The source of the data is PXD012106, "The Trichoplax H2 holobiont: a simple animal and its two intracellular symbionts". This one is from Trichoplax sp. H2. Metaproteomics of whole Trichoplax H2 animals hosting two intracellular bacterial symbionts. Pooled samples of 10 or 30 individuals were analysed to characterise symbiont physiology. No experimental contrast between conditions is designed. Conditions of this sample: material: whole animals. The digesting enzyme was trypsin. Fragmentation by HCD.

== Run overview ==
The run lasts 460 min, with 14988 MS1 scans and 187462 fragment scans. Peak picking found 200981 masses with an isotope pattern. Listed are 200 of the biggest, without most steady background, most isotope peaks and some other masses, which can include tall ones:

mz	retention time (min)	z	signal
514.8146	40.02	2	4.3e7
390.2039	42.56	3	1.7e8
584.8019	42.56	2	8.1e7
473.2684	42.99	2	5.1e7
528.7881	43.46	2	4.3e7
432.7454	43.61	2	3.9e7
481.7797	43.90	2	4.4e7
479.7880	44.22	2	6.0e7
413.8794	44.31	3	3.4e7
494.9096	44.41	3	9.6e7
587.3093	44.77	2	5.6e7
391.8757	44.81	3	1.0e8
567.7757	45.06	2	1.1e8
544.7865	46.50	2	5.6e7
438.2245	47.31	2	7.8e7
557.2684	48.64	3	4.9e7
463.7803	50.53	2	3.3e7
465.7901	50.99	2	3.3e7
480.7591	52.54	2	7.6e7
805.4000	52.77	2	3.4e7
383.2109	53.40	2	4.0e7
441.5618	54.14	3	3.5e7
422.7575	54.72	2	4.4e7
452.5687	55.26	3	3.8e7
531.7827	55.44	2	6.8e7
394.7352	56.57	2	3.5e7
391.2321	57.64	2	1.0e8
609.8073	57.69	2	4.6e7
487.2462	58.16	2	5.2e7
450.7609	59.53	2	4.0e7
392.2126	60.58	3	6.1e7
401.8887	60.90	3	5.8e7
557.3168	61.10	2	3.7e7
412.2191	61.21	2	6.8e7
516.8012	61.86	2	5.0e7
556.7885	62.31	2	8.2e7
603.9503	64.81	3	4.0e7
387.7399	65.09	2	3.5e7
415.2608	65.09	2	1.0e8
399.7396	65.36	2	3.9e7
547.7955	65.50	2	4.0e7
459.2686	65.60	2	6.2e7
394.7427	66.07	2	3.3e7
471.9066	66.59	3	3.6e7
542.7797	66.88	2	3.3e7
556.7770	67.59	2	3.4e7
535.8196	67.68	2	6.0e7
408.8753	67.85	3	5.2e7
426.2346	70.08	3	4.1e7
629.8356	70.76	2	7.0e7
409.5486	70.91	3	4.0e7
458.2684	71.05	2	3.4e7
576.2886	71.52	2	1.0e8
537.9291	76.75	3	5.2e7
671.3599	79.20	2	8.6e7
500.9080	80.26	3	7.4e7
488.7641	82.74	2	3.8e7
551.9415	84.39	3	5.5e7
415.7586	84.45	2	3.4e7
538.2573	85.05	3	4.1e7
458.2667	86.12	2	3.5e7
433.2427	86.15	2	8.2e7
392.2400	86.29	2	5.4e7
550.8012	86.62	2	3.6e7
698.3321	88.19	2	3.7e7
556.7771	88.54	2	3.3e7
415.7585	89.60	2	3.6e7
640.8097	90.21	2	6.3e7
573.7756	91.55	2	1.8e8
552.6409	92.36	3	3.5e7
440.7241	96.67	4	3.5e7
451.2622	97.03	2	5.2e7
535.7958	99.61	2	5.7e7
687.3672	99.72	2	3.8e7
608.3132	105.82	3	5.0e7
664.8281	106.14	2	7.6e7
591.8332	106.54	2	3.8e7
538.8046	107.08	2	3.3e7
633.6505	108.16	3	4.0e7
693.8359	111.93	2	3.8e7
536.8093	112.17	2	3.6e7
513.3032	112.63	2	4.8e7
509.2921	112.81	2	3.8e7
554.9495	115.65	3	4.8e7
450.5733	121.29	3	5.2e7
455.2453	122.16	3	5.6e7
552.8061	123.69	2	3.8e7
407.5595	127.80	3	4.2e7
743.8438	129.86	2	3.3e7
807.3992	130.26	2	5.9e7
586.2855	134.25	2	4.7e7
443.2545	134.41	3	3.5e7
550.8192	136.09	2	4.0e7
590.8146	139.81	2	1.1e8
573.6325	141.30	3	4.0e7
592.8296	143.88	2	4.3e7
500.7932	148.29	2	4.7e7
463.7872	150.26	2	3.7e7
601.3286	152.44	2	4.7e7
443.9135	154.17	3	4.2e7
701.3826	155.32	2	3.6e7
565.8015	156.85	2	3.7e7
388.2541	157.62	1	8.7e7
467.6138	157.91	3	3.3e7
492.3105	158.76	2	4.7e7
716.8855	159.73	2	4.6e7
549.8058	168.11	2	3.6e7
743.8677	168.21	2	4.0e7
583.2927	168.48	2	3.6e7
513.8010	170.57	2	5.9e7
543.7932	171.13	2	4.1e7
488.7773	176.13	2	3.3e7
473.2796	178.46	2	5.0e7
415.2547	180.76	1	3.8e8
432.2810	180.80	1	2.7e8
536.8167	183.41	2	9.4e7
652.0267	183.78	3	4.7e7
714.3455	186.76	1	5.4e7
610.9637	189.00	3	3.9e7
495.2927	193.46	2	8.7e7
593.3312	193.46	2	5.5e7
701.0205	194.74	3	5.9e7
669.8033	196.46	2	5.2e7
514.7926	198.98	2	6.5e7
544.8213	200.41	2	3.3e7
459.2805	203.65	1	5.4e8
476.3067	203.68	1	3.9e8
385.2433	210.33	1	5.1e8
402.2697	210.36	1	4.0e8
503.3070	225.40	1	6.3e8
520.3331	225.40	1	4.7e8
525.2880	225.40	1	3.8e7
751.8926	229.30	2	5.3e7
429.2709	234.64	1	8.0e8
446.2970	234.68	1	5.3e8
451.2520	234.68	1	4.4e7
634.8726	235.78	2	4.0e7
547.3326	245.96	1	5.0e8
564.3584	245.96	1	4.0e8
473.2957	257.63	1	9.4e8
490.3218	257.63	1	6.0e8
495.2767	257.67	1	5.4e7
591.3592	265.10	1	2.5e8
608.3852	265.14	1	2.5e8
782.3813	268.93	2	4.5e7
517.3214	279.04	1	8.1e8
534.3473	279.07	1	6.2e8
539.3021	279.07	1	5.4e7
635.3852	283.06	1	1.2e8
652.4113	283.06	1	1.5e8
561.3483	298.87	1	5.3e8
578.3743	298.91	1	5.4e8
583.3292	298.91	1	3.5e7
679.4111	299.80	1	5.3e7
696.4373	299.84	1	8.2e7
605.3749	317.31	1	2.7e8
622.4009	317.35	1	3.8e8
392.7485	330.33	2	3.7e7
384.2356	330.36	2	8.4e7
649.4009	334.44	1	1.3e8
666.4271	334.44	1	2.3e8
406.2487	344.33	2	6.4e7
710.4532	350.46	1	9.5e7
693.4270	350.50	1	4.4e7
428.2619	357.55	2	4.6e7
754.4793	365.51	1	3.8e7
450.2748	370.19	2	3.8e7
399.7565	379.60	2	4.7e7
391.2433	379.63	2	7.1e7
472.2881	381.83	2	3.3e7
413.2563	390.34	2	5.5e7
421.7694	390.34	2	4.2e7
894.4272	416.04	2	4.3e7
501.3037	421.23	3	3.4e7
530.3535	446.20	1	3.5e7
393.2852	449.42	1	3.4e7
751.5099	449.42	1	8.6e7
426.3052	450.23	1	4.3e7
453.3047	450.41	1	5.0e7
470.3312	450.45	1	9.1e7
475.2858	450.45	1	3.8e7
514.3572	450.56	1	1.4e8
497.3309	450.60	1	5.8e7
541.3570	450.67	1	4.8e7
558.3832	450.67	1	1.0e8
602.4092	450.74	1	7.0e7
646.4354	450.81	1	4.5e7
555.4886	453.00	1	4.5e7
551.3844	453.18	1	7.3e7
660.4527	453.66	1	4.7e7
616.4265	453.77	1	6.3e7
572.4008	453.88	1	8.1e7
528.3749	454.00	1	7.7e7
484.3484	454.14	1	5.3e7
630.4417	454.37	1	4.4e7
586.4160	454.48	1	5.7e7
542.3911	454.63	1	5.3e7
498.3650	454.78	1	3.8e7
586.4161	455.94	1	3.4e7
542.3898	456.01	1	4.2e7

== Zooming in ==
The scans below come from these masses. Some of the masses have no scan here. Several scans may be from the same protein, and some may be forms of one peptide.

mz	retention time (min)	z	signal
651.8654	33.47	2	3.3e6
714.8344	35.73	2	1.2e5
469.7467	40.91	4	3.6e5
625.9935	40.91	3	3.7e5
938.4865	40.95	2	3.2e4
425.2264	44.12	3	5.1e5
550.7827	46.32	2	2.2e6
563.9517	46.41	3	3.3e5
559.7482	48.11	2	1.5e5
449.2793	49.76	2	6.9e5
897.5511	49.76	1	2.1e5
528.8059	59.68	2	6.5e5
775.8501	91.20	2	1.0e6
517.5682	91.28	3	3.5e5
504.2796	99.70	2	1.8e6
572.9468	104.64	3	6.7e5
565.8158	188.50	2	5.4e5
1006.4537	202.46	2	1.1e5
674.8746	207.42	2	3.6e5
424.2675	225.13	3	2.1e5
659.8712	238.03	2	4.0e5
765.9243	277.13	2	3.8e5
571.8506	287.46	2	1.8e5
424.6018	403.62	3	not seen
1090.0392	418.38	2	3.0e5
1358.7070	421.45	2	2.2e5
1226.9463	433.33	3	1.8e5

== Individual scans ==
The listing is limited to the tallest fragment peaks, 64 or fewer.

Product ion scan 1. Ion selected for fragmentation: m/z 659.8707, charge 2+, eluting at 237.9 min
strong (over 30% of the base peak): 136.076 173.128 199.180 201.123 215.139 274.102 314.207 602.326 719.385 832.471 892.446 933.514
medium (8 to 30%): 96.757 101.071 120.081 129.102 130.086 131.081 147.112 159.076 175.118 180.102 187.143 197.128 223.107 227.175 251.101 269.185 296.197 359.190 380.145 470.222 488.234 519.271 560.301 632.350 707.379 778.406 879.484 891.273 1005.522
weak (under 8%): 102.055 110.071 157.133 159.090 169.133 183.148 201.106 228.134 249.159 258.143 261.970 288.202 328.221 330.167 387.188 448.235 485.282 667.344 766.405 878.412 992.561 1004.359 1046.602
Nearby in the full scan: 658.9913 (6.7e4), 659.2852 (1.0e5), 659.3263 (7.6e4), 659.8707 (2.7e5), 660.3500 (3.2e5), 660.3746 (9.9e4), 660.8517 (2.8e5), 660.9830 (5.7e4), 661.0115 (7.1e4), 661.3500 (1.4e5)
Likeliest peptide: SLIINAFGDQIK
Match probability: 99%
Could also be: n/a
Source protein: 1-phosphatidylinositol 4,5-bisphosphate phosphodiesterase (TRIADDRAFT_61894, B3SC97, Trichoplax adhaerens)
What each peak is:
101.07 imm Q
120.08 imm F
129.10 y1-H2O
130.09 y1-NH3
147.11 y1
173.13 a2
201.12 b2
296.20 b3-H2O
314.21 b3
560.30 y5
778.41 y7
892.45 y8
1005.52 y9
Looks chimeric with: SADITLSIAC[Carbamidomethyl]LR, charge 2, m/z 660.35; its peaks: b2 159.08, y1 175.12, b3 274.10, y2 288.20, b4 387.19, y3 448.24, b5 488.23, y4 519.27, y5 632.35, y6 719.39, y7 832.47, y8 933.51, y9 1046.60

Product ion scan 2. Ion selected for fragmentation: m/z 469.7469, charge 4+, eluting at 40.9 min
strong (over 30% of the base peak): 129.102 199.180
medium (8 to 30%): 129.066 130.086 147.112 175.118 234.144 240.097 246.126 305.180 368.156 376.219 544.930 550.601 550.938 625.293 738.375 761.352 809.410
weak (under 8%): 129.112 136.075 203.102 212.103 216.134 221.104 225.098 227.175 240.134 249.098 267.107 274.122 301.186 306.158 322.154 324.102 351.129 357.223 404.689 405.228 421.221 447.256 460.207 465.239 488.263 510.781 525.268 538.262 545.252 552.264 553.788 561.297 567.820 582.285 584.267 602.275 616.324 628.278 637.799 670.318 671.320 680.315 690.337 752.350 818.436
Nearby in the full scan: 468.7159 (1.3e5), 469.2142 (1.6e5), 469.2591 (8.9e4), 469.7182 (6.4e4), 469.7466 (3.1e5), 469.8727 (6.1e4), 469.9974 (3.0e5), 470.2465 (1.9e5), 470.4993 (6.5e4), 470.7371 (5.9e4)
Likeliest peptide: LIKTEQDTEKENAAASK
Match probability: 99%
Could also be: n/a
Source protein: 1-phosphatidylinositol 4,5-bisphosphate phosphodiesterase (TRIADDRAFT_61894, B3SC97, Trichoplax adhaerens)
What each peak is:
129.10 y1-H2O
130.09 y1-NH3
147.11 y1
199.18 a2
216.13 y2-H2O
227.18 b2
234.14 y2
305.18 y3
376.22 y4
447.26 y5
465.24 precursor-H2O^4
550.60 y15^3
550.94 y15^3 isotope
561.30 y6
582.29 y11^2
637.80 y12-NH3^2
690.34 y7
752.35 y14-H2O^2
761.35 y14^2
818.44 y8

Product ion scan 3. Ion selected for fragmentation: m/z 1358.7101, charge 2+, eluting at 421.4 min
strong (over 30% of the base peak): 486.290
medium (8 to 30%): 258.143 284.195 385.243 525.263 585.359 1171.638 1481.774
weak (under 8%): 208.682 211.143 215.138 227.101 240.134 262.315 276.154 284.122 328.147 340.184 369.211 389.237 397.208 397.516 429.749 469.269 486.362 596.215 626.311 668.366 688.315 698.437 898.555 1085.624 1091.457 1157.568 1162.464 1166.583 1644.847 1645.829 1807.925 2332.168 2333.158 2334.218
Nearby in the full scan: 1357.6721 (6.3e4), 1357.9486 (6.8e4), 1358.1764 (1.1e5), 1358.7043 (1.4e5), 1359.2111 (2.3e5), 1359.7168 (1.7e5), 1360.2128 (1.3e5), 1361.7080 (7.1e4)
Likeliest peptide: GLITPEGLQYYFYSADSLIVPLEK
Match probability: 99%
Could also be: n/a
Source protein: 1-phosphatidylinositol 4,5-bisphosphate phosphodiesterase (TRIADDRAFT_61894, B3SC97, Trichoplax adhaerens)
What each peak is:
211.14 int(PL)
215.14 int(IT)
227.10 int(PE)
258.14 y2-H2O
276.15 y2
284.12 int(PEG)
284.20 b3
328.15 int(TPE)
340.18 int(PLE)
385.24 b4
389.24 y3
397.21 int(PEGL)
469.27 y4-NH3
486.29 y4
525.26 int(PEGLQ)
585.36 y5
668.37 b7
698.44 y6
898.56 y8
1157.57 y20-H2O^2
1166.58 y20^2
1171.64 y11
1481.77 y13
1644.85 y14
1807.93 y15
2332.17 y20
2333.16 y20 isotope

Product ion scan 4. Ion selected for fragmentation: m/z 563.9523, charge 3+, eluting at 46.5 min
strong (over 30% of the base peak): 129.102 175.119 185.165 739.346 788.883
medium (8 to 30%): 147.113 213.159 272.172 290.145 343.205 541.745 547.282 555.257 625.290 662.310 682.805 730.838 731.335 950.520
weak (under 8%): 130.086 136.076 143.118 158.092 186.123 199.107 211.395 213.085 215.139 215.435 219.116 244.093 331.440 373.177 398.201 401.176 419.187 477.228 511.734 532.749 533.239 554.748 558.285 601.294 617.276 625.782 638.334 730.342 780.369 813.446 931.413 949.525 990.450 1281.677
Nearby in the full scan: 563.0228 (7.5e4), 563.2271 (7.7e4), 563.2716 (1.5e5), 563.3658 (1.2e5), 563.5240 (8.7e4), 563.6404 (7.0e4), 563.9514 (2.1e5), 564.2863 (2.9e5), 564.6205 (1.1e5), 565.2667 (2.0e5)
Likeliest peptide: IVIDRSENTDKEDR
Match probability: 99%
Could also be: n/a
Source protein: 1-phosphatidylinositol 4,5-bisphosphate phosphodiesterase (TRIADDRAFT_61894, B3SC97, Trichoplax adhaerens)
What each peak is:
158.09 y1-NH3
175.12 y1
185.17 a2
213.16 b2
244.09 int(EN)
290.15 y2
373.18 y6-H2O^2
401.18 y3-H2O
419.19 y3
547.28 y4
625.29 y10^2
662.31 y5
682.81 y11^2
730.34 y12-H2O^2
730.84 y12-NH3^2
731.34 y12-NH3^2 isotope
739.35 y12^2
780.37 y13-NH3^2
788.88 y13^2
813.45 b7

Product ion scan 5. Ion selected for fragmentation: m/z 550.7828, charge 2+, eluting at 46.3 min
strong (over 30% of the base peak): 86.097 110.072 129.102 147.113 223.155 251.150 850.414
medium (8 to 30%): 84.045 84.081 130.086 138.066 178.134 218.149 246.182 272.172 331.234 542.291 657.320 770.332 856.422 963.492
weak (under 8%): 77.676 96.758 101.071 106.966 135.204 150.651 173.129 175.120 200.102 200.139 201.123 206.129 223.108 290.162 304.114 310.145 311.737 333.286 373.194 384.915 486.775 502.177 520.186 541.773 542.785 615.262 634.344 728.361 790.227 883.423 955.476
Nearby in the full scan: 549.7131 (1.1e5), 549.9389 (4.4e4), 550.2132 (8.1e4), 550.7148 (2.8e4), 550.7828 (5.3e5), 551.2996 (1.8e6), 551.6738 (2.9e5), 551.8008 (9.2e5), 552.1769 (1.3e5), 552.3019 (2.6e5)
Likeliest peptide: HISESTDIAK
Match probability: 99%
Could also be: n/a
Source protein: 1-phosphatidylinositol 4,5-bisphosphate phosphodiesterase (TRIADDRAFT_61894, B3SC97, Trichoplax adhaerens)
What each peak is:
84.05 imm E-H2O
84.08 imm K-NH3
86.10 imm L/I
110.07 imm H
129.10 y1-H2O
130.09 y1-NH3
147.11 y1
200.14 y2-H2O
201.12 y2-NH3
218.15 y2
223.16 a2
251.15 b2
304.11 int(SES)
331.23 y3
373.19 y7-H2O^2
541.77 precursor-H2O^2
634.34 y6
770.33 b7
850.41 y8
883.42 b8
963.49 y9

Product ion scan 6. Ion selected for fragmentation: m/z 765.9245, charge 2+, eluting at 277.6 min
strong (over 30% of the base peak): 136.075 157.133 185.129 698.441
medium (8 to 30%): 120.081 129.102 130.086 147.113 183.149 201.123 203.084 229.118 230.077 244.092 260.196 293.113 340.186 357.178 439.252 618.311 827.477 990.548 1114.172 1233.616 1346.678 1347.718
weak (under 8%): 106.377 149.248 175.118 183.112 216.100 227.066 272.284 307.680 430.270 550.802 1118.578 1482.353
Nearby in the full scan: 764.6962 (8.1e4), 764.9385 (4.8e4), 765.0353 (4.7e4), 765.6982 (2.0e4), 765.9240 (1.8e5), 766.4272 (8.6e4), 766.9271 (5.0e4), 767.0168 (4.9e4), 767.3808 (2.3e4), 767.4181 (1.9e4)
Likeliest peptide: AIIDQYEPLEVLK
Match probability: 99%
Could also be: n/a
Source protein: 1-phosphatidylinositol 4,5-bisphosphate phosphodiesterase (TRIADDRAFT_61894, B3SC97, Trichoplax adhaerens)
What each peak is:
129.10 y1-H2O
130.09 y1-NH3
136.08 imm Y
147.11 y1
157.13 a2
185.13 b2
201.12 int(ID-CO)
229.12 int(ID)
244.09 int(DQ)
260.20 y2
293.11 int(YE)
340.19 int(EPL)
357.18 int(IDQ)
439.25 int(PLEV)
550.80 y9-H2O^2
698.44 y6
827.48 y7
990.55 y8
1233.62 y10

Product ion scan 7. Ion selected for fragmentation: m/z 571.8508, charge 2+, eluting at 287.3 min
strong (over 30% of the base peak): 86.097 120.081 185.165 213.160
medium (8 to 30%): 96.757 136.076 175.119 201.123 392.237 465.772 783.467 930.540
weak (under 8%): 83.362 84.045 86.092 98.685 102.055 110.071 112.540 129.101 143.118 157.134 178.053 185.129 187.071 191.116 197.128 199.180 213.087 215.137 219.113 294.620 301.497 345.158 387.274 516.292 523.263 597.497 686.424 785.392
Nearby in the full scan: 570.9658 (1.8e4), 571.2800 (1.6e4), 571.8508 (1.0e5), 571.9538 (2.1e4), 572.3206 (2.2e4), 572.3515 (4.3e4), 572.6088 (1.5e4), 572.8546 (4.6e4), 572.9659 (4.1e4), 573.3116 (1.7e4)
Likeliest peptide: VIFPDLALVR
Match probability: 98%
Could also be: n/a
Source protein: 1-phosphatidylinositol 4,5-bisphosphate phosphodiesterase (TRIADDRAFT_61894, B3SC97, Trichoplax adhaerens)
What each peak is:
86.10 imm L/I
120.08 imm F
157.13 int(LA-CO)
175.12 y1
185.13 int(LA)
185.17 a2
213.09 int(PD)
213.16 b2
387.27 y3
392.24 y7^2
465.77 y8^2
686.42 y6
783.47 y7
930.54 y8

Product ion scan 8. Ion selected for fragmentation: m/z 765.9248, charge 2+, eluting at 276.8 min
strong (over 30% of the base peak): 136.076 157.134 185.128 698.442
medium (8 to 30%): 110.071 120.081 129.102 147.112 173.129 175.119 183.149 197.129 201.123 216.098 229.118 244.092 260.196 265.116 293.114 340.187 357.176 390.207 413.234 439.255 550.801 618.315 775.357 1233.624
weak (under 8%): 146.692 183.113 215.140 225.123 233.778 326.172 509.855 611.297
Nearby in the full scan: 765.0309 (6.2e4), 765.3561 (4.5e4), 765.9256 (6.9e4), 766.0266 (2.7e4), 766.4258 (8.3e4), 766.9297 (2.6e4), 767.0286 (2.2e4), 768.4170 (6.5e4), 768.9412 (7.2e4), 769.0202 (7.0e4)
Same precursor as scan 6. Recurring here: that scan's b2, y1, y2, y6 and y10.
Likeliest peptide: AIIDQYEPLEVLK
Match probability: 99%
Could also be: n/a
Source protein: 1-phosphatidylinositol 4,5-bisphosphate phosphodiesterase (TRIADDRAFT_61894, B3SC97, Trichoplax adhaerens)
What each peak is:
129.10 y1-H2O
136.08 imm Y
147.11 y1
157.13 a2
185.13 b2
201.12 int(ID-CO)
216.10 int(DQ-CO)
229.12 int(ID)
244.09 int(DQ)
260.20 y2
265.12 int(YE-CO)
293.11 int(YE)
340.19 int(EPL)
357.18 int(IDQ)
413.23 b4
439.26 int(PLEV)
550.80 y9-H2O^2
698.44 y6
1233.62 y10

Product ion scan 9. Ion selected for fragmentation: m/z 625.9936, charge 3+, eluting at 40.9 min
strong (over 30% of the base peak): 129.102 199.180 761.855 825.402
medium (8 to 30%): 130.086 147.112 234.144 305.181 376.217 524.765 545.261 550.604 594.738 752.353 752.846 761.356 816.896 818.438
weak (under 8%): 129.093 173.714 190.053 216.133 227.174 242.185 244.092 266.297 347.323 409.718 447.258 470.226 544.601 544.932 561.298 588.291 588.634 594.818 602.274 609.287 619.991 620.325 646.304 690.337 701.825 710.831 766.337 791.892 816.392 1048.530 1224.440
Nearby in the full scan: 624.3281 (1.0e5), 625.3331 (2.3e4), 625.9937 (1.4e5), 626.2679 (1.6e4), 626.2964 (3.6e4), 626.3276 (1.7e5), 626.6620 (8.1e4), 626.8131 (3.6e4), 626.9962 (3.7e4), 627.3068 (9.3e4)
Same neutral mass as scan 2, in a different charge state and at about the same time. The peaks in common include that scan's y3, y4, y5, y6, y7, y8, y14^2 and y15^3.
Likeliest peptide: LIKTEQDTEKENAAASK
Match probability: 99%
Could also be: n/a
Source protein: 1-phosphatidylinositol 4,5-bisphosphate phosphodiesterase (TRIADDRAFT_61894, B3SC97, Trichoplax adhaerens)
What each peak is:
129.10 y1-H2O
130.09 y1-NH3
147.11 y1
199.18 a2
216.13 y2-H2O
227.17 b2
234.14 y2
242.19 int(IK)
244.09 int(QD)
305.18 y3
376.22 y4
409.72 y8^2
447.26 y5
524.77 y10^2
550.60 y15^3
561.30 y6
619.99 precursor-H2O^3
620.33 precursor-NH3^3
646.30 y12^2
690.34 y7
701.83 y13-H2O^2
710.83 y13^2
752.35 y14-H2O^2
752.85 y14-NH3^2
761.36 y14^2
761.86 y14^2 isotope
816.39 y15-H2O^2
816.90 y15-NH3^2
818.44 y8
825.40 y15^2
1048.53 y10

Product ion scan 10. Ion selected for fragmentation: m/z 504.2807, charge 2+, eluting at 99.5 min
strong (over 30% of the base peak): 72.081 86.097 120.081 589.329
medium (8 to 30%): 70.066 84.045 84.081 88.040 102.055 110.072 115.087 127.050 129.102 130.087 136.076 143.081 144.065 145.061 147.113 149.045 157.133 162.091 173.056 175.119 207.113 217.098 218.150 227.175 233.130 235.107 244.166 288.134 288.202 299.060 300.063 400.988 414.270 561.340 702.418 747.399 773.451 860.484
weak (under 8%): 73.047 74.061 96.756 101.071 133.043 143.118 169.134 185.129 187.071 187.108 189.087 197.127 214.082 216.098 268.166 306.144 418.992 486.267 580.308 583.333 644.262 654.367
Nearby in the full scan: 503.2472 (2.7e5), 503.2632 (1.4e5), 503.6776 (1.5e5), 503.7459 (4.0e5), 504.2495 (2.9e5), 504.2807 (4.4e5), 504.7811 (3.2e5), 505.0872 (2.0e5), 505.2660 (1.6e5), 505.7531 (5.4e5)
Likeliest peptide: FSAISQNLK
Match probability: 99%
Could also be: n/a
Source protein: 1-phosphatidylinositol 4,5-bisphosphate phosphodiesterase (TRIADDRAFT_61894, B3SC97, Trichoplax adhaerens)
What each peak is:
84.05 imm Q-NH3
84.08 imm K-NH3
86.10 imm L/I
101.07 imm Q
120.08 imm F
129.10 y1-H2O
130.09 y1-NH3
147.11 y1
207.11 a2
217.10 b2-H2O
235.11 b2
288.13 b3-H2O
306.14 b3
589.33 y5
702.42 y6
773.45 y7
860.48 y8

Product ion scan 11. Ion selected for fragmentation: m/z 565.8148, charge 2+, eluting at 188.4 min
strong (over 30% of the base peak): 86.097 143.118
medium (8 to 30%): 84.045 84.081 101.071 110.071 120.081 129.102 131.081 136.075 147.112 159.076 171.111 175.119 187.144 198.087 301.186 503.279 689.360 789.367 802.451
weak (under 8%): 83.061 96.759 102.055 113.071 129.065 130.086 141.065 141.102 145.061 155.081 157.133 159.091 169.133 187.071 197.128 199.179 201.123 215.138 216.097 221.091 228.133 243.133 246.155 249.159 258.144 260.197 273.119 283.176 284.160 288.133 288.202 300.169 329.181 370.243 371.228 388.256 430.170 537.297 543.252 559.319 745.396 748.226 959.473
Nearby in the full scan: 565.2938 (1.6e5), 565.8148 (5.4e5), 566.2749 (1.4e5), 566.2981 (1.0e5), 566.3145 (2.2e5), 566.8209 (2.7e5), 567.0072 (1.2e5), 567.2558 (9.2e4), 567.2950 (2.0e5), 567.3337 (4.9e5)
Likeliest peptide: ASGIIWDQIK
Match probability: 99%
Could also be: n/a
Source protein: 1-phosphatidylinositol 4,5-bisphosphate phosphodiesterase (TRIADDRAFT_61894, B3SC97, Trichoplax adhaerens)
What each peak is:
84.05 imm Q-NH3
84.08 imm K-NH3
86.10 imm L/I
101.07 imm Q
129.10 y1-H2O
130.09 y1-NH3
131.08 a2
141.07 b2-H2O
143.12 int(GI-CO)
145.06 int(SG)
147.11 y1
159.08 b2
159.09 imm W
171.11 int(GI)
198.09 b3-H2O
216.10 b3
258.14 int(SGI)
260.20 y2
300.17 int(IW)
301.19 a4
329.18 b4
370.24 y3-H2O
371.23 y3-NH3
388.26 y3
430.17 int(WDQ)
503.28 y4
543.25 int(IWDQ)
689.36 y5
802.45 y6

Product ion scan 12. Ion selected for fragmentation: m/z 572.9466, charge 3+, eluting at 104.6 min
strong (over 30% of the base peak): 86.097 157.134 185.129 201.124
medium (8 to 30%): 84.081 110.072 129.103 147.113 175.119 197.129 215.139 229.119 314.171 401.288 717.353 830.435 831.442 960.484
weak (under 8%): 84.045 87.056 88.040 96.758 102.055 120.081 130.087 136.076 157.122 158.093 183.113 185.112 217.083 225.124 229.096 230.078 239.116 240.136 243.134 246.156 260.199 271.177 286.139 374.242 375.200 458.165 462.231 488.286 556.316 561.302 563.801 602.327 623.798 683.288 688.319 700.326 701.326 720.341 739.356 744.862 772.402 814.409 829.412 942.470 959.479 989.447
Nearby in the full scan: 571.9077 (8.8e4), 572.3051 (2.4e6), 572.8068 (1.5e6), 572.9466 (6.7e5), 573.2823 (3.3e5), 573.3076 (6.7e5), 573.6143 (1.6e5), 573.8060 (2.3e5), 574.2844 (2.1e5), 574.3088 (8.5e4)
Likeliest peptide: DLIEKEC[Carbamidomethyl]GPNVSEAR
Match probability: 99%
Could also be: n/a
Source protein: 1-phosphatidylinositol 4,5-bisphosphate phosphodiesterase (TRIADDRAFT_61894, B3SC97, Trichoplax adhaerens)
What each peak is:
84.05 imm E-H2O
84.08 imm K-NH3
86.10 imm L/I
87.06 imm N
88.04 a1
102.06 imm E
158.09 y1-NH3
175.12 y1
201.12 a2
229.12 b2
246.16 y2
375.20 y3
462.23 y4
561.30 y5
623.80 y11^2
688.32 y12^2
744.86 y13^2
772.40 y7
829.41 y8
989.45 y9
Looks chimeric with: ALELDNNNIK, charge 2, m/z 572.30; its peaks: y1 147.11, b2 185.13, y2 260.20, b3 314.17, y3 374.24, y4 488.29, y5 602.33, y6 717.35, y7 830.44, y8 959.48

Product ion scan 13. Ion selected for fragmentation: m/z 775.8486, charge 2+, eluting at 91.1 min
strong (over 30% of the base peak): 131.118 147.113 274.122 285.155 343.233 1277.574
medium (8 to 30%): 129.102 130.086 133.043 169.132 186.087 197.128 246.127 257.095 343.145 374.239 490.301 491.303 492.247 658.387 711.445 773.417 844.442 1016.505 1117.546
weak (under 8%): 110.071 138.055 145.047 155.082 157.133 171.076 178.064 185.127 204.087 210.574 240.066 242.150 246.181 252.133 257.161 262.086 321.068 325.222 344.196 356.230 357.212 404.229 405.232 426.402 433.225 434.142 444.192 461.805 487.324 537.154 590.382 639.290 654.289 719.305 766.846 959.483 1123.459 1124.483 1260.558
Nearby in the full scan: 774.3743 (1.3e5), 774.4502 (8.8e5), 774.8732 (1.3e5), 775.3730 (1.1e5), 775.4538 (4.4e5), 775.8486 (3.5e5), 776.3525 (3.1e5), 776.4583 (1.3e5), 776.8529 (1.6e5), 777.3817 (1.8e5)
Likeliest peptide: LC[Carbamidomethyl]C[Carbamidomethyl]TGDADGNIQVK
Match probability: 99%
Could also be: n/a
Source protein: 1-phosphatidylinositol 4,5-bisphosphate phosphodiesterase (TRIADDRAFT_61894, B3SC97, Trichoplax adhaerens)
What each peak is:
129.10 y1-H2O
130.09 y1-NH3
133.04 imm C(cam)
147.11 y1
246.13 a2
246.18 y2
274.12 b2
285.16 int(GNI)
356.23 y3-H2O
357.21 y3-NH3
374.24 y3
487.32 y4
639.29 y12^2
658.39 y6
719.31 y13^2
766.85 precursor-H2O^2
773.42 y7
844.44 y8
959.48 y9
1016.51 y10
1117.55 y11
1260.56 y12-NH3
1277.57 y12

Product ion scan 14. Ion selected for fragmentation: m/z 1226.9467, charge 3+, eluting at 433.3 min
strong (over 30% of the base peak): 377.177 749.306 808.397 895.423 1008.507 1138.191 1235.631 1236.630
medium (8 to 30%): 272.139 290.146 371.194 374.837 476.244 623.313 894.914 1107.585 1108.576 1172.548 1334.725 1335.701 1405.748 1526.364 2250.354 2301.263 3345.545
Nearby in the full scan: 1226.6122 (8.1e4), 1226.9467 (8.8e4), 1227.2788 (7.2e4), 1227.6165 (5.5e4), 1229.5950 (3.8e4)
Likeliest peptide: DDKQFDPFAENPVDGIIAADLAVQVISGQFVSDR picked at isotope +2
Match probability: 85%
Could also be: n/a
Source protein: 1-phosphatidylinositol 4,5-bisphosphate phosphodiesterase (TRIADDRAFT_61894, B3SC97, Trichoplax adhaerens)
What each peak is:
272.14 y2-H2O
290.15 y2
371.19 int(IAAD)
377.18 y3
476.24 y4
623.31 y5
749.31 b6
808.40 y7
894.91 b16^2
895.42 y8
1008.51 y9
1107.59 y10
1235.63 y11
1236.63 y11 isotope
1334.73 y12
1405.75 y13

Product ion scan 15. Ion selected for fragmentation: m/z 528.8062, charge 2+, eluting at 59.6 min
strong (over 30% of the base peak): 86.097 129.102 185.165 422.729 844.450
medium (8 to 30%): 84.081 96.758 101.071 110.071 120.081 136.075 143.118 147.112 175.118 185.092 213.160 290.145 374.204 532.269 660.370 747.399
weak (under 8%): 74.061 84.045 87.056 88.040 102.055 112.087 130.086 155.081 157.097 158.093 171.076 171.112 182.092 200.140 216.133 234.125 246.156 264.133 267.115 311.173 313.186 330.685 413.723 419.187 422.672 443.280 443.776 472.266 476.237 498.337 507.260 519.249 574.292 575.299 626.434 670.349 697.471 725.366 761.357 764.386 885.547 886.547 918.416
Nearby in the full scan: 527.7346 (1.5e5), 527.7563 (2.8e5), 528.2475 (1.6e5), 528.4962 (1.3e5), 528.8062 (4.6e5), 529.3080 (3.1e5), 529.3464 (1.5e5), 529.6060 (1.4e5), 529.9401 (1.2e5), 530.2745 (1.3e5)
Likeliest peptide: LVPSKLEDR
Match probability: 99%
Could also be: n/a
Source protein: 1-phosphatidylinositol 4,5-bisphosphate phosphodiesterase (TRIADDRAFT_61894, B3SC97, Trichoplax adhaerens)
What each peak is:
84.05 imm E-H2O
84.08 imm K-NH3
86.10 imm L/I
88.04 imm D
102.06 imm E
112.09 imm R-NH3
157.10 int(PS-CO)
158.09 y1-NH3
175.12 y1
185.09 int(PS)
185.17 a2
213.16 b2
216.13 int(SK)
290.15 y2
313.19 int(PSK)
330.69 y5^2
374.20 y6^2
413.72 y7-H2O^2
419.19 y3
422.73 y7^2
472.27 y8^2
532.27 y4
660.37 y5
747.40 y6
844.45 y7

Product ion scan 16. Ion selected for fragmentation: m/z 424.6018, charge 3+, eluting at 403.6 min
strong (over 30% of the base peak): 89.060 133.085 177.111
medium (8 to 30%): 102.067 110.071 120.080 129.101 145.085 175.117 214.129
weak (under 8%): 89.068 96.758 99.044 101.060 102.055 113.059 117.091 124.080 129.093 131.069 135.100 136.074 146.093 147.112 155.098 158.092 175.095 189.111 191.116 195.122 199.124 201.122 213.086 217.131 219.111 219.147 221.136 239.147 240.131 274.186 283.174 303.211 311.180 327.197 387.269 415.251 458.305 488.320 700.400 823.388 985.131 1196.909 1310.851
Likeliest peptide: KVIFPDLALVR picked at isotope +1
Match probability: 90%
Could also be: n/a
Source protein: 1-phosphatidylinositol 4,5-bisphosphate phosphodiesterase (TRIADDRAFT_61894, B3SC97, Trichoplax adhaerens)
What each peak is:
120.08 imm F
158.09 y1-NH3
175.12 y1
274.19 y2
387.27 y3
458.31 y4
488.32 b4
700.40 b6

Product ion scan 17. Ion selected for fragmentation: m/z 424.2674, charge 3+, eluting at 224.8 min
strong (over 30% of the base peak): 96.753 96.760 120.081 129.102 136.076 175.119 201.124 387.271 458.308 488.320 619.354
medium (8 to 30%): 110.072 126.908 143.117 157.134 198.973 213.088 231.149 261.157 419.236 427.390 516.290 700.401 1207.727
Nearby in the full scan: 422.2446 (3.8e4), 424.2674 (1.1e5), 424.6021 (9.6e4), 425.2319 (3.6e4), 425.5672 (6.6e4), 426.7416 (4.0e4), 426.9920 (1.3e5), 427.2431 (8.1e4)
Likeliest peptide: KVIFPDLALVR
Match probability: 98%
Could also be: n/a
Source protein: 1-phosphatidylinositol 4,5-bisphosphate phosphodiesterase (TRIADDRAFT_61894, B3SC97, Trichoplax adhaerens)
What each peak is:
120.08 imm F
175.12 y1
387.27 y3
458.31 y4
488.32 b4
700.40 b6

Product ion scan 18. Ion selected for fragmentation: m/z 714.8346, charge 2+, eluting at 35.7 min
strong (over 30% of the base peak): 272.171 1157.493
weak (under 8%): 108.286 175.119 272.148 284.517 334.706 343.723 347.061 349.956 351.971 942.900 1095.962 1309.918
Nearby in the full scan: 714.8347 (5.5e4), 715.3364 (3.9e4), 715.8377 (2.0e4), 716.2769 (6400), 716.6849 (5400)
Likeliest peptide: TFHNEEQRDPR
Match probability: 60%
Could also be: n/a
Source protein: 1-phosphatidylinositol 4,5-bisphosphate phosphodiesterase (TRIADDRAFT_61894, B3SC97, Trichoplax adhaerens), if the peptide is right
What each peak is:
175.12 y1
272.17 y2
1157.49 b9

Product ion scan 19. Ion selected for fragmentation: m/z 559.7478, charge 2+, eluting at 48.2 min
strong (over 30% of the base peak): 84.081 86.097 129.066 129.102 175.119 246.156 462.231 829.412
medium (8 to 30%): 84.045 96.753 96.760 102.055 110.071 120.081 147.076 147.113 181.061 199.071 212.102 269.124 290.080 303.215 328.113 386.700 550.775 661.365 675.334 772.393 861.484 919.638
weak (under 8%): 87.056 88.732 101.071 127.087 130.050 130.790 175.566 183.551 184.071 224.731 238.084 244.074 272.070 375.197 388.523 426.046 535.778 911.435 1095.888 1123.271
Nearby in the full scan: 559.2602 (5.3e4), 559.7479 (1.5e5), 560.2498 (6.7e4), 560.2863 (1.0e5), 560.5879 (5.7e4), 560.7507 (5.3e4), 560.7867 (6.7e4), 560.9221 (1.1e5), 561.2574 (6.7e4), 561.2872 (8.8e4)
Against scan 12, the neutral mass is about 598.34 Da lighter. Shared peaks include scan 12's y1, y2, y3, y4, y7 and y8.
Likeliest peptide: EC[Carbamidomethyl]GPNVSEAR
Match probability: 99%
Could also be: n/a
Source protein: 1-phosphatidylinositol 4,5-bisphosphate phosphodiesterase (TRIADDRAFT_61894, B3SC97, Trichoplax adhaerens)
What each peak is:
84.05 imm E-H2O
87.06 imm N
102.06 a1
175.12 y1
246.16 y2
269.12 int(GPN)
272.07 b2-H2O
290.08 b2
375.20 y3
386.70 y7^2
462.23 y4
675.33 y6
772.39 y7
829.41 y8

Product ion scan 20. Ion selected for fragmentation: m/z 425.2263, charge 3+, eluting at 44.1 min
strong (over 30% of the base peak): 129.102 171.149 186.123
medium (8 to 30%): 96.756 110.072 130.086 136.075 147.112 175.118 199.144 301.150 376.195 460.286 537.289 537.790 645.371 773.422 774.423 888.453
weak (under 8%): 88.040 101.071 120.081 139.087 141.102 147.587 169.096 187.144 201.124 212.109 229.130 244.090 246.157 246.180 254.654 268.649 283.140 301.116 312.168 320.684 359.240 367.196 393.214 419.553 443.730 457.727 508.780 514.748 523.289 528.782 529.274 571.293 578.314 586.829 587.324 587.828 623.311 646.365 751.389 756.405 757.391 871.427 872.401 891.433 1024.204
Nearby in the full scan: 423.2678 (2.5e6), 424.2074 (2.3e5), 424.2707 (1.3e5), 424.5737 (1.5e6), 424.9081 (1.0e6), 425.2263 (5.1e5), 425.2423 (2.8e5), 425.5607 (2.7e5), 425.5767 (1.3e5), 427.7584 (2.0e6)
Likeliest peptide: HRELSQYNVK
Match probability: 99%
Could also be: n/a
Source protein: 1-phosphatidylinositol 4,5-bisphosphate phosphodiesterase (TRIADDRAFT_61894, B3SC97, Trichoplax adhaerens)
What each peak is:
101.07 imm Q
110.07 imm H
129.10 y1-H2O
130.09 y1-NH3
136.08 imm Y
147.11 y1
147.59 b2^2
212.11 b3^2
246.18 y2
268.65 b4^2
312.17 b5^2
376.20 b6^2
419.55 precursor-NH3^3
457.73 b7^2
514.75 b8^2
523.29 y4
751.39 b6
Looks chimeric with: VVGKDQGQTLAR, charge 3, m/z 424.57; its peaks: y1 175.12, b2 199.14, y2 246.16, y3 359.24, y4 460.29, y6 645.37, y7 773.42, y8 888.45

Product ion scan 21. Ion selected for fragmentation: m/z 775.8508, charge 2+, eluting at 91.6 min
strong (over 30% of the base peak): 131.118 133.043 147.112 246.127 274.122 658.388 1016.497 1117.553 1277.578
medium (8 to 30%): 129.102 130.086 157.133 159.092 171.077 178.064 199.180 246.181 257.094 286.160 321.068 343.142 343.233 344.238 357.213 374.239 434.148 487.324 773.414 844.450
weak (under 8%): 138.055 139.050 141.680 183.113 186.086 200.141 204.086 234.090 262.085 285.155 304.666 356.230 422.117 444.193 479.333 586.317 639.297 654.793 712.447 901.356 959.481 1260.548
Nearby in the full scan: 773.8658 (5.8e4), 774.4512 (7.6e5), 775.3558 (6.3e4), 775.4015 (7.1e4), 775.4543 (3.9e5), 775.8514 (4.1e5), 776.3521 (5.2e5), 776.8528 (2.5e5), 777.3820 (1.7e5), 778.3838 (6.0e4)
The same precursor as scan 13 and at about the same time. The peaks in common include that scan's y6, y7, y8, y9, y10, y11, y12 and y12^2.
Likeliest peptide: LC[Carbamidomethyl]C[Carbamidomethyl]TGDADGNIQVK
Match probability: 99%
Could also be: n/a
Source protein: 1-phosphatidylinositol 4,5-bisphosphate phosphodiesterase (TRIADDRAFT_61894, B3SC97, Trichoplax adhaerens)
What each peak is:
129.10 y1-H2O
130.09 y1-NH3
133.04 imm C(cam)
147.11 y1
234.09 int(C[Carbamidomethyl]T-CO)
246.13 a2
246.18 y2
262.09 int(C[Carbamidomethyl]T)
274.12 b2
285.16 int(GNI)
321.07 int(C[Carbamidomethyl]C[Carbamidomethyl])
356.23 y3-H2O
357.21 y3-NH3
374.24 y3
422.12 int(C[Carbamidomethyl]C[Carbamidomethyl]T)
434.15 b3
487.32 y4
639.30 y12^2
658.39 y6
773.41 y7
844.45 y8
959.48 y9
1016.50 y10
1117.55 y11
1260.55 y12-NH3
1277.58 y12

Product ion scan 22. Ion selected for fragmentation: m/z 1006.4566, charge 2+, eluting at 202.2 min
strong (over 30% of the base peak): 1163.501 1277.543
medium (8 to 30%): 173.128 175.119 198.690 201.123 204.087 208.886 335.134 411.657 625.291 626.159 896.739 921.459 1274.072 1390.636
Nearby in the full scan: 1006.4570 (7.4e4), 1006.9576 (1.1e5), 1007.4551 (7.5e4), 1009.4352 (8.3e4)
Likeliest peptide: TVYGNSINPYYDSESFR
Match probability: 90%
Could also be: n/a
Source protein: 1-phosphatidylinositol 4,5-bisphosphate phosphodiesterase (TRIADDRAFT_61894, B3SC97, Trichoplax adhaerens)
What each peak is:
173.13 a2
175.12 y1
201.12 b2
335.13 int(YGN)
625.29 y5
1163.50 y9
1277.54 y10
1390.64 y11

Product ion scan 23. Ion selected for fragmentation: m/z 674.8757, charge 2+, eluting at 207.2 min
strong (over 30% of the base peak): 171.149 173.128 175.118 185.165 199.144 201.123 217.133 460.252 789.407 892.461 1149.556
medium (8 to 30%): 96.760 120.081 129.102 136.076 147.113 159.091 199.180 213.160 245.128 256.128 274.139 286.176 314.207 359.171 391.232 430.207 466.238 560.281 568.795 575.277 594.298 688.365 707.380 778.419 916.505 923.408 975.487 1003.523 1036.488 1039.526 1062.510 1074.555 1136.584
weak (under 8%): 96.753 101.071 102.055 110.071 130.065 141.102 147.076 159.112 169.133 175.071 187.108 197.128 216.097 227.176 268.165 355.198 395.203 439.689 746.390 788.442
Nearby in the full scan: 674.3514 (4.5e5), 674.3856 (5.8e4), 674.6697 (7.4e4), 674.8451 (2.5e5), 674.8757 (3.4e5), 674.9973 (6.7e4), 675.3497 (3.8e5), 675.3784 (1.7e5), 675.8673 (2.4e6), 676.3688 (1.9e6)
Likeliest peptide: VIPFNAIQAGYR
Match probability: 90%
Could also be: n/a
Source protein: 1-phosphatidylinositol 4,5-bisphosphate phosphodiesterase (TRIADDRAFT_61894, B3SC97, Trichoplax adhaerens)
What each peak is:
101.07 imm Q
120.08 imm F
136.08 imm Y
175.12 y1
185.17 a2
213.16 b2
359.17 int(PFN)
395.20 y3
430.21 int(PFNA)
466.24 y4
560.28 y10-NH3^2
568.80 y10^2
594.30 y5
707.38 y6
778.42 y7
892.46 y8
1039.53 y9
1136.58 y10
Looks chimeric with: SLLINDESSPFK, charge 2, m/z 675.35; its peaks: y1 147.11, b2 201.12, b3 314.21, y3 391.23, y8 923.41, y9 1036.49

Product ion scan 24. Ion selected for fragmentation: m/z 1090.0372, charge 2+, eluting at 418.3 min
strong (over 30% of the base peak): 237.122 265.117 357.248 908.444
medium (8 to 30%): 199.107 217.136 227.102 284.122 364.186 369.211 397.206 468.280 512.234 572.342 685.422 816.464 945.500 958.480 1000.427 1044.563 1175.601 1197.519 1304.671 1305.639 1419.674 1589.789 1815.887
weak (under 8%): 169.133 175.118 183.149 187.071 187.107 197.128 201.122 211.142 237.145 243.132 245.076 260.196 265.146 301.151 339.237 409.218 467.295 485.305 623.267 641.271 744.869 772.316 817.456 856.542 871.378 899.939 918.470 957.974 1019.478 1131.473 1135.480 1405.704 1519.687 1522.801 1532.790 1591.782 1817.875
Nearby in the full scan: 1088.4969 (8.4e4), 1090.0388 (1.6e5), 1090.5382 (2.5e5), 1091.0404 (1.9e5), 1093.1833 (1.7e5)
Likeliest peptide: TYVPEGLDEMVEMLSQPLK
Match probability: 99%
Could also be: n/a
Source protein: 1-phosphatidylinositol 4,5-bisphosphate phosphodiesterase (TRIADDRAFT_61894, B3SC97, Trichoplax adhaerens)
What each peak is:
169.13 int(VP-CO)
183.15 int(PL-CO)
187.07 int(EG)
197.13 int(VP)
199.11 int(PE-CO)
201.12 int(LS)
211.14 int(PL)
227.10 int(PE)
237.12 a2
245.08 int(DE)
260.20 y2
265.12 b2
284.12 int(PEG)
339.24 y3-H2O
357.25 y3
364.19 b3
397.21 int(PEGL)
467.30 y4-H2O
468.28 y4-NH3
485.31 y4
512.23 int(PEGLD)
572.34 y5
641.27 int(PEGLDE)
685.42 y6
816.46 y7
899.94 y16-NH3^2
908.44 y16^2
945.50 y8
957.97 y17^2
1044.56 y9
1135.48 b10
1175.60 y10
1304.67 y11
1419.67 y12
1532.79 y13
1589.79 y14
1815.89 y16

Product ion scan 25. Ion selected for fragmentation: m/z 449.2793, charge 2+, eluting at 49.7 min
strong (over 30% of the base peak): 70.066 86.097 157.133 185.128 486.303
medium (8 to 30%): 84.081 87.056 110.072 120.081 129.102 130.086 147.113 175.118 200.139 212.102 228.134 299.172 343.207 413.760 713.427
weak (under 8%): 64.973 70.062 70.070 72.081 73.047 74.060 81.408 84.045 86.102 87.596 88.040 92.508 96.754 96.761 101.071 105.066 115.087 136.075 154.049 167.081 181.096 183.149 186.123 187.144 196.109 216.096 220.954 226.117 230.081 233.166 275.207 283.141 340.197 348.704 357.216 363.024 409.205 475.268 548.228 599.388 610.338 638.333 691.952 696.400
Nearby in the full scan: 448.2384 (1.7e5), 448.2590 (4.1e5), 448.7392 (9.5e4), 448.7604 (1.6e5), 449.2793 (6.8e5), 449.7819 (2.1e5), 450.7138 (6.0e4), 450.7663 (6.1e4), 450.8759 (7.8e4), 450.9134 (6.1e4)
Likeliest peptide: ALNLPNKK
Match probability: 99%
Could also be: n/a
Source protein: 1-phosphatidylinositol 4,5-bisphosphate phosphodiesterase (TRIADDRAFT_61894, B3SC97, Trichoplax adhaerens)
What each peak is:
70.07 imm P
84.08 imm K-NH3
86.10 imm L/I
87.06 imm N
129.10 y1-H2O
130.09 y1-NH3
147.11 y1
157.13 a2
185.13 b2
200.14 int(LN-CO)
212.10 int(PN)
228.13 int(LN)
275.21 y2
299.17 b3
340.20 int(PNK)
348.70 y6-NH3^2
357.22 y6^2
413.76 y7^2
486.30 y4
599.39 y5
696.40 y6-NH3
713.43 y6

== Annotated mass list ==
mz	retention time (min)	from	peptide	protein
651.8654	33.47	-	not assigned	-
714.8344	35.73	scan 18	TFHNEEQRDPR (uncertain)	1-phosphatidylinositol 4,5-bisphosphate phosphodiesterase (B3SC97), if the peptide is right
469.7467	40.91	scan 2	LIKTEQDTEKENAAASK	1-phosphatidylinositol 4,5-bisphosphate phosphodiesterase (B3SC97)
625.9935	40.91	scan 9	LIKTEQDTEKENAAASK	1-phosphatidylinositol 4,5-bisphosphate phosphodiesterase (B3SC97)
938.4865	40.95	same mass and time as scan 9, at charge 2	LIKTEQDTEKENAAASK	1-phosphatidylinositol 4,5-bisphosphate phosphodiesterase (B3SC97)
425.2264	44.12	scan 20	HRELSQYNVK	1-phosphatidylinositol 4,5-bisphosphate phosphodiesterase (B3SC97)
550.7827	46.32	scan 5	HISESTDIAK	1-phosphatidylinositol 4,5-bisphosphate phosphodiesterase (B3SC97)
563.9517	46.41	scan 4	IVIDRSENTDKEDR	1-phosphatidylinositol 4,5-bisphosphate phosphodiesterase (B3SC97)
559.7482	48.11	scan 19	EC[Carbamidomethyl]GPNVSEAR	1-phosphatidylinositol 4,5-bisphosphate phosphodiesterase (B3SC97)
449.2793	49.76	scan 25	ALNLPNKK	1-phosphatidylinositol 4,5-bisphosphate phosphodiesterase (B3SC97)
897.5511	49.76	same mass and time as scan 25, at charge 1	ALNLPNKK	1-phosphatidylinositol 4,5-bisphosphate phosphodiesterase (B3SC97)
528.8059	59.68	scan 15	LVPSKLEDR	1-phosphatidylinositol 4,5-bisphosphate phosphodiesterase (B3SC97)
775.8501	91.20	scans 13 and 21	LC[Carbamidomethyl]C[Carbamidomethyl]TGDADGNIQVK	1-phosphatidylinositol 4,5-bisphosphate phosphodiesterase (B3SC97)
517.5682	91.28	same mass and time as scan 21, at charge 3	LC[Carbamidomethyl]C[Carbamidomethyl]TGDADGNIQVK	1-phosphatidylinositol 4,5-bisphosphate phosphodiesterase (B3SC97)
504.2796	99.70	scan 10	FSAISQNLK	1-phosphatidylinositol 4,5-bisphosphate phosphodiesterase (B3SC97)
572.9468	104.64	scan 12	DLIEKEC[Carbamidomethyl]GPNVSEAR	1-phosphatidylinositol 4,5-bisphosphate phosphodiesterase (B3SC97)
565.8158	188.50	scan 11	ASGIIWDQIK	1-phosphatidylinositol 4,5-bisphosphate phosphodiesterase (B3SC97)
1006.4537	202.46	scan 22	TVYGNSINPYYDSESFR	1-phosphatidylinositol 4,5-bisphosphate phosphodiesterase (B3SC97)
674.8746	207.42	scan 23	VIPFNAIQAGYR	1-phosphatidylinositol 4,5-bisphosphate phosphodiesterase (B3SC97)
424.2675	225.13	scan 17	KVIFPDLALVR	1-phosphatidylinositol 4,5-bisphosphate phosphodiesterase (B3SC97)
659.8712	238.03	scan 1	SLIINAFGDQIK	1-phosphatidylinositol 4,5-bisphosphate phosphodiesterase (B3SC97)
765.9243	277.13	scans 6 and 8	AIIDQYEPLEVLK	1-phosphatidylinositol 4,5-bisphosphate phosphodiesterase (B3SC97)
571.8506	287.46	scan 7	VIFPDLALVR	1-phosphatidylinositol 4,5-bisphosphate phosphodiesterase (B3SC97)
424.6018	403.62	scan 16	KVIFPDLALVR picked at isotope +1	1-phosphatidylinositol 4,5-bisphosphate phosphodiesterase (B3SC97)
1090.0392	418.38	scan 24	TYVPEGLDEMVEMLSQPLK	1-phosphatidylinositol 4,5-bisphosphate phosphodiesterase (B3SC97)
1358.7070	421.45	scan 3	GLITPEGLQYYFYSADSLIVPLEK	1-phosphatidylinositol 4,5-bisphosphate phosphodiesterase (B3SC97)
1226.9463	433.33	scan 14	DDKQFDPFAENPVDGIIAADLAVQVISGQFVSDR picked at isotope +2	1-phosphatidylinositol 4,5-bisphosphate phosphodiesterase (B3SC97)

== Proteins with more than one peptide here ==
- Scans 1, 2, 3, 4, 5, 6, 7, 8, 9, 10, 11, 12, 13, 14, 15, 16, 17, 19, 20, 21, 22, 23, 24 and 25: 20 peptides of 1-phosphatidylinositol 4,5-bisphosphate phosphodiesterase (TRIADDRAFT_61894, B3SC97, Trichoplax adhaerens). These scans cover residues 49-63, 121-134, 139-147, 154-161, 236-248, 251-274, 432-448, 656-689, 715-731, 734-744, 759-770, 795-813, 942-950, 1013-1022, 1035-1056, 1084-1097 and 1101-1110 of its 1160 residues. Scan 18 may belong here too.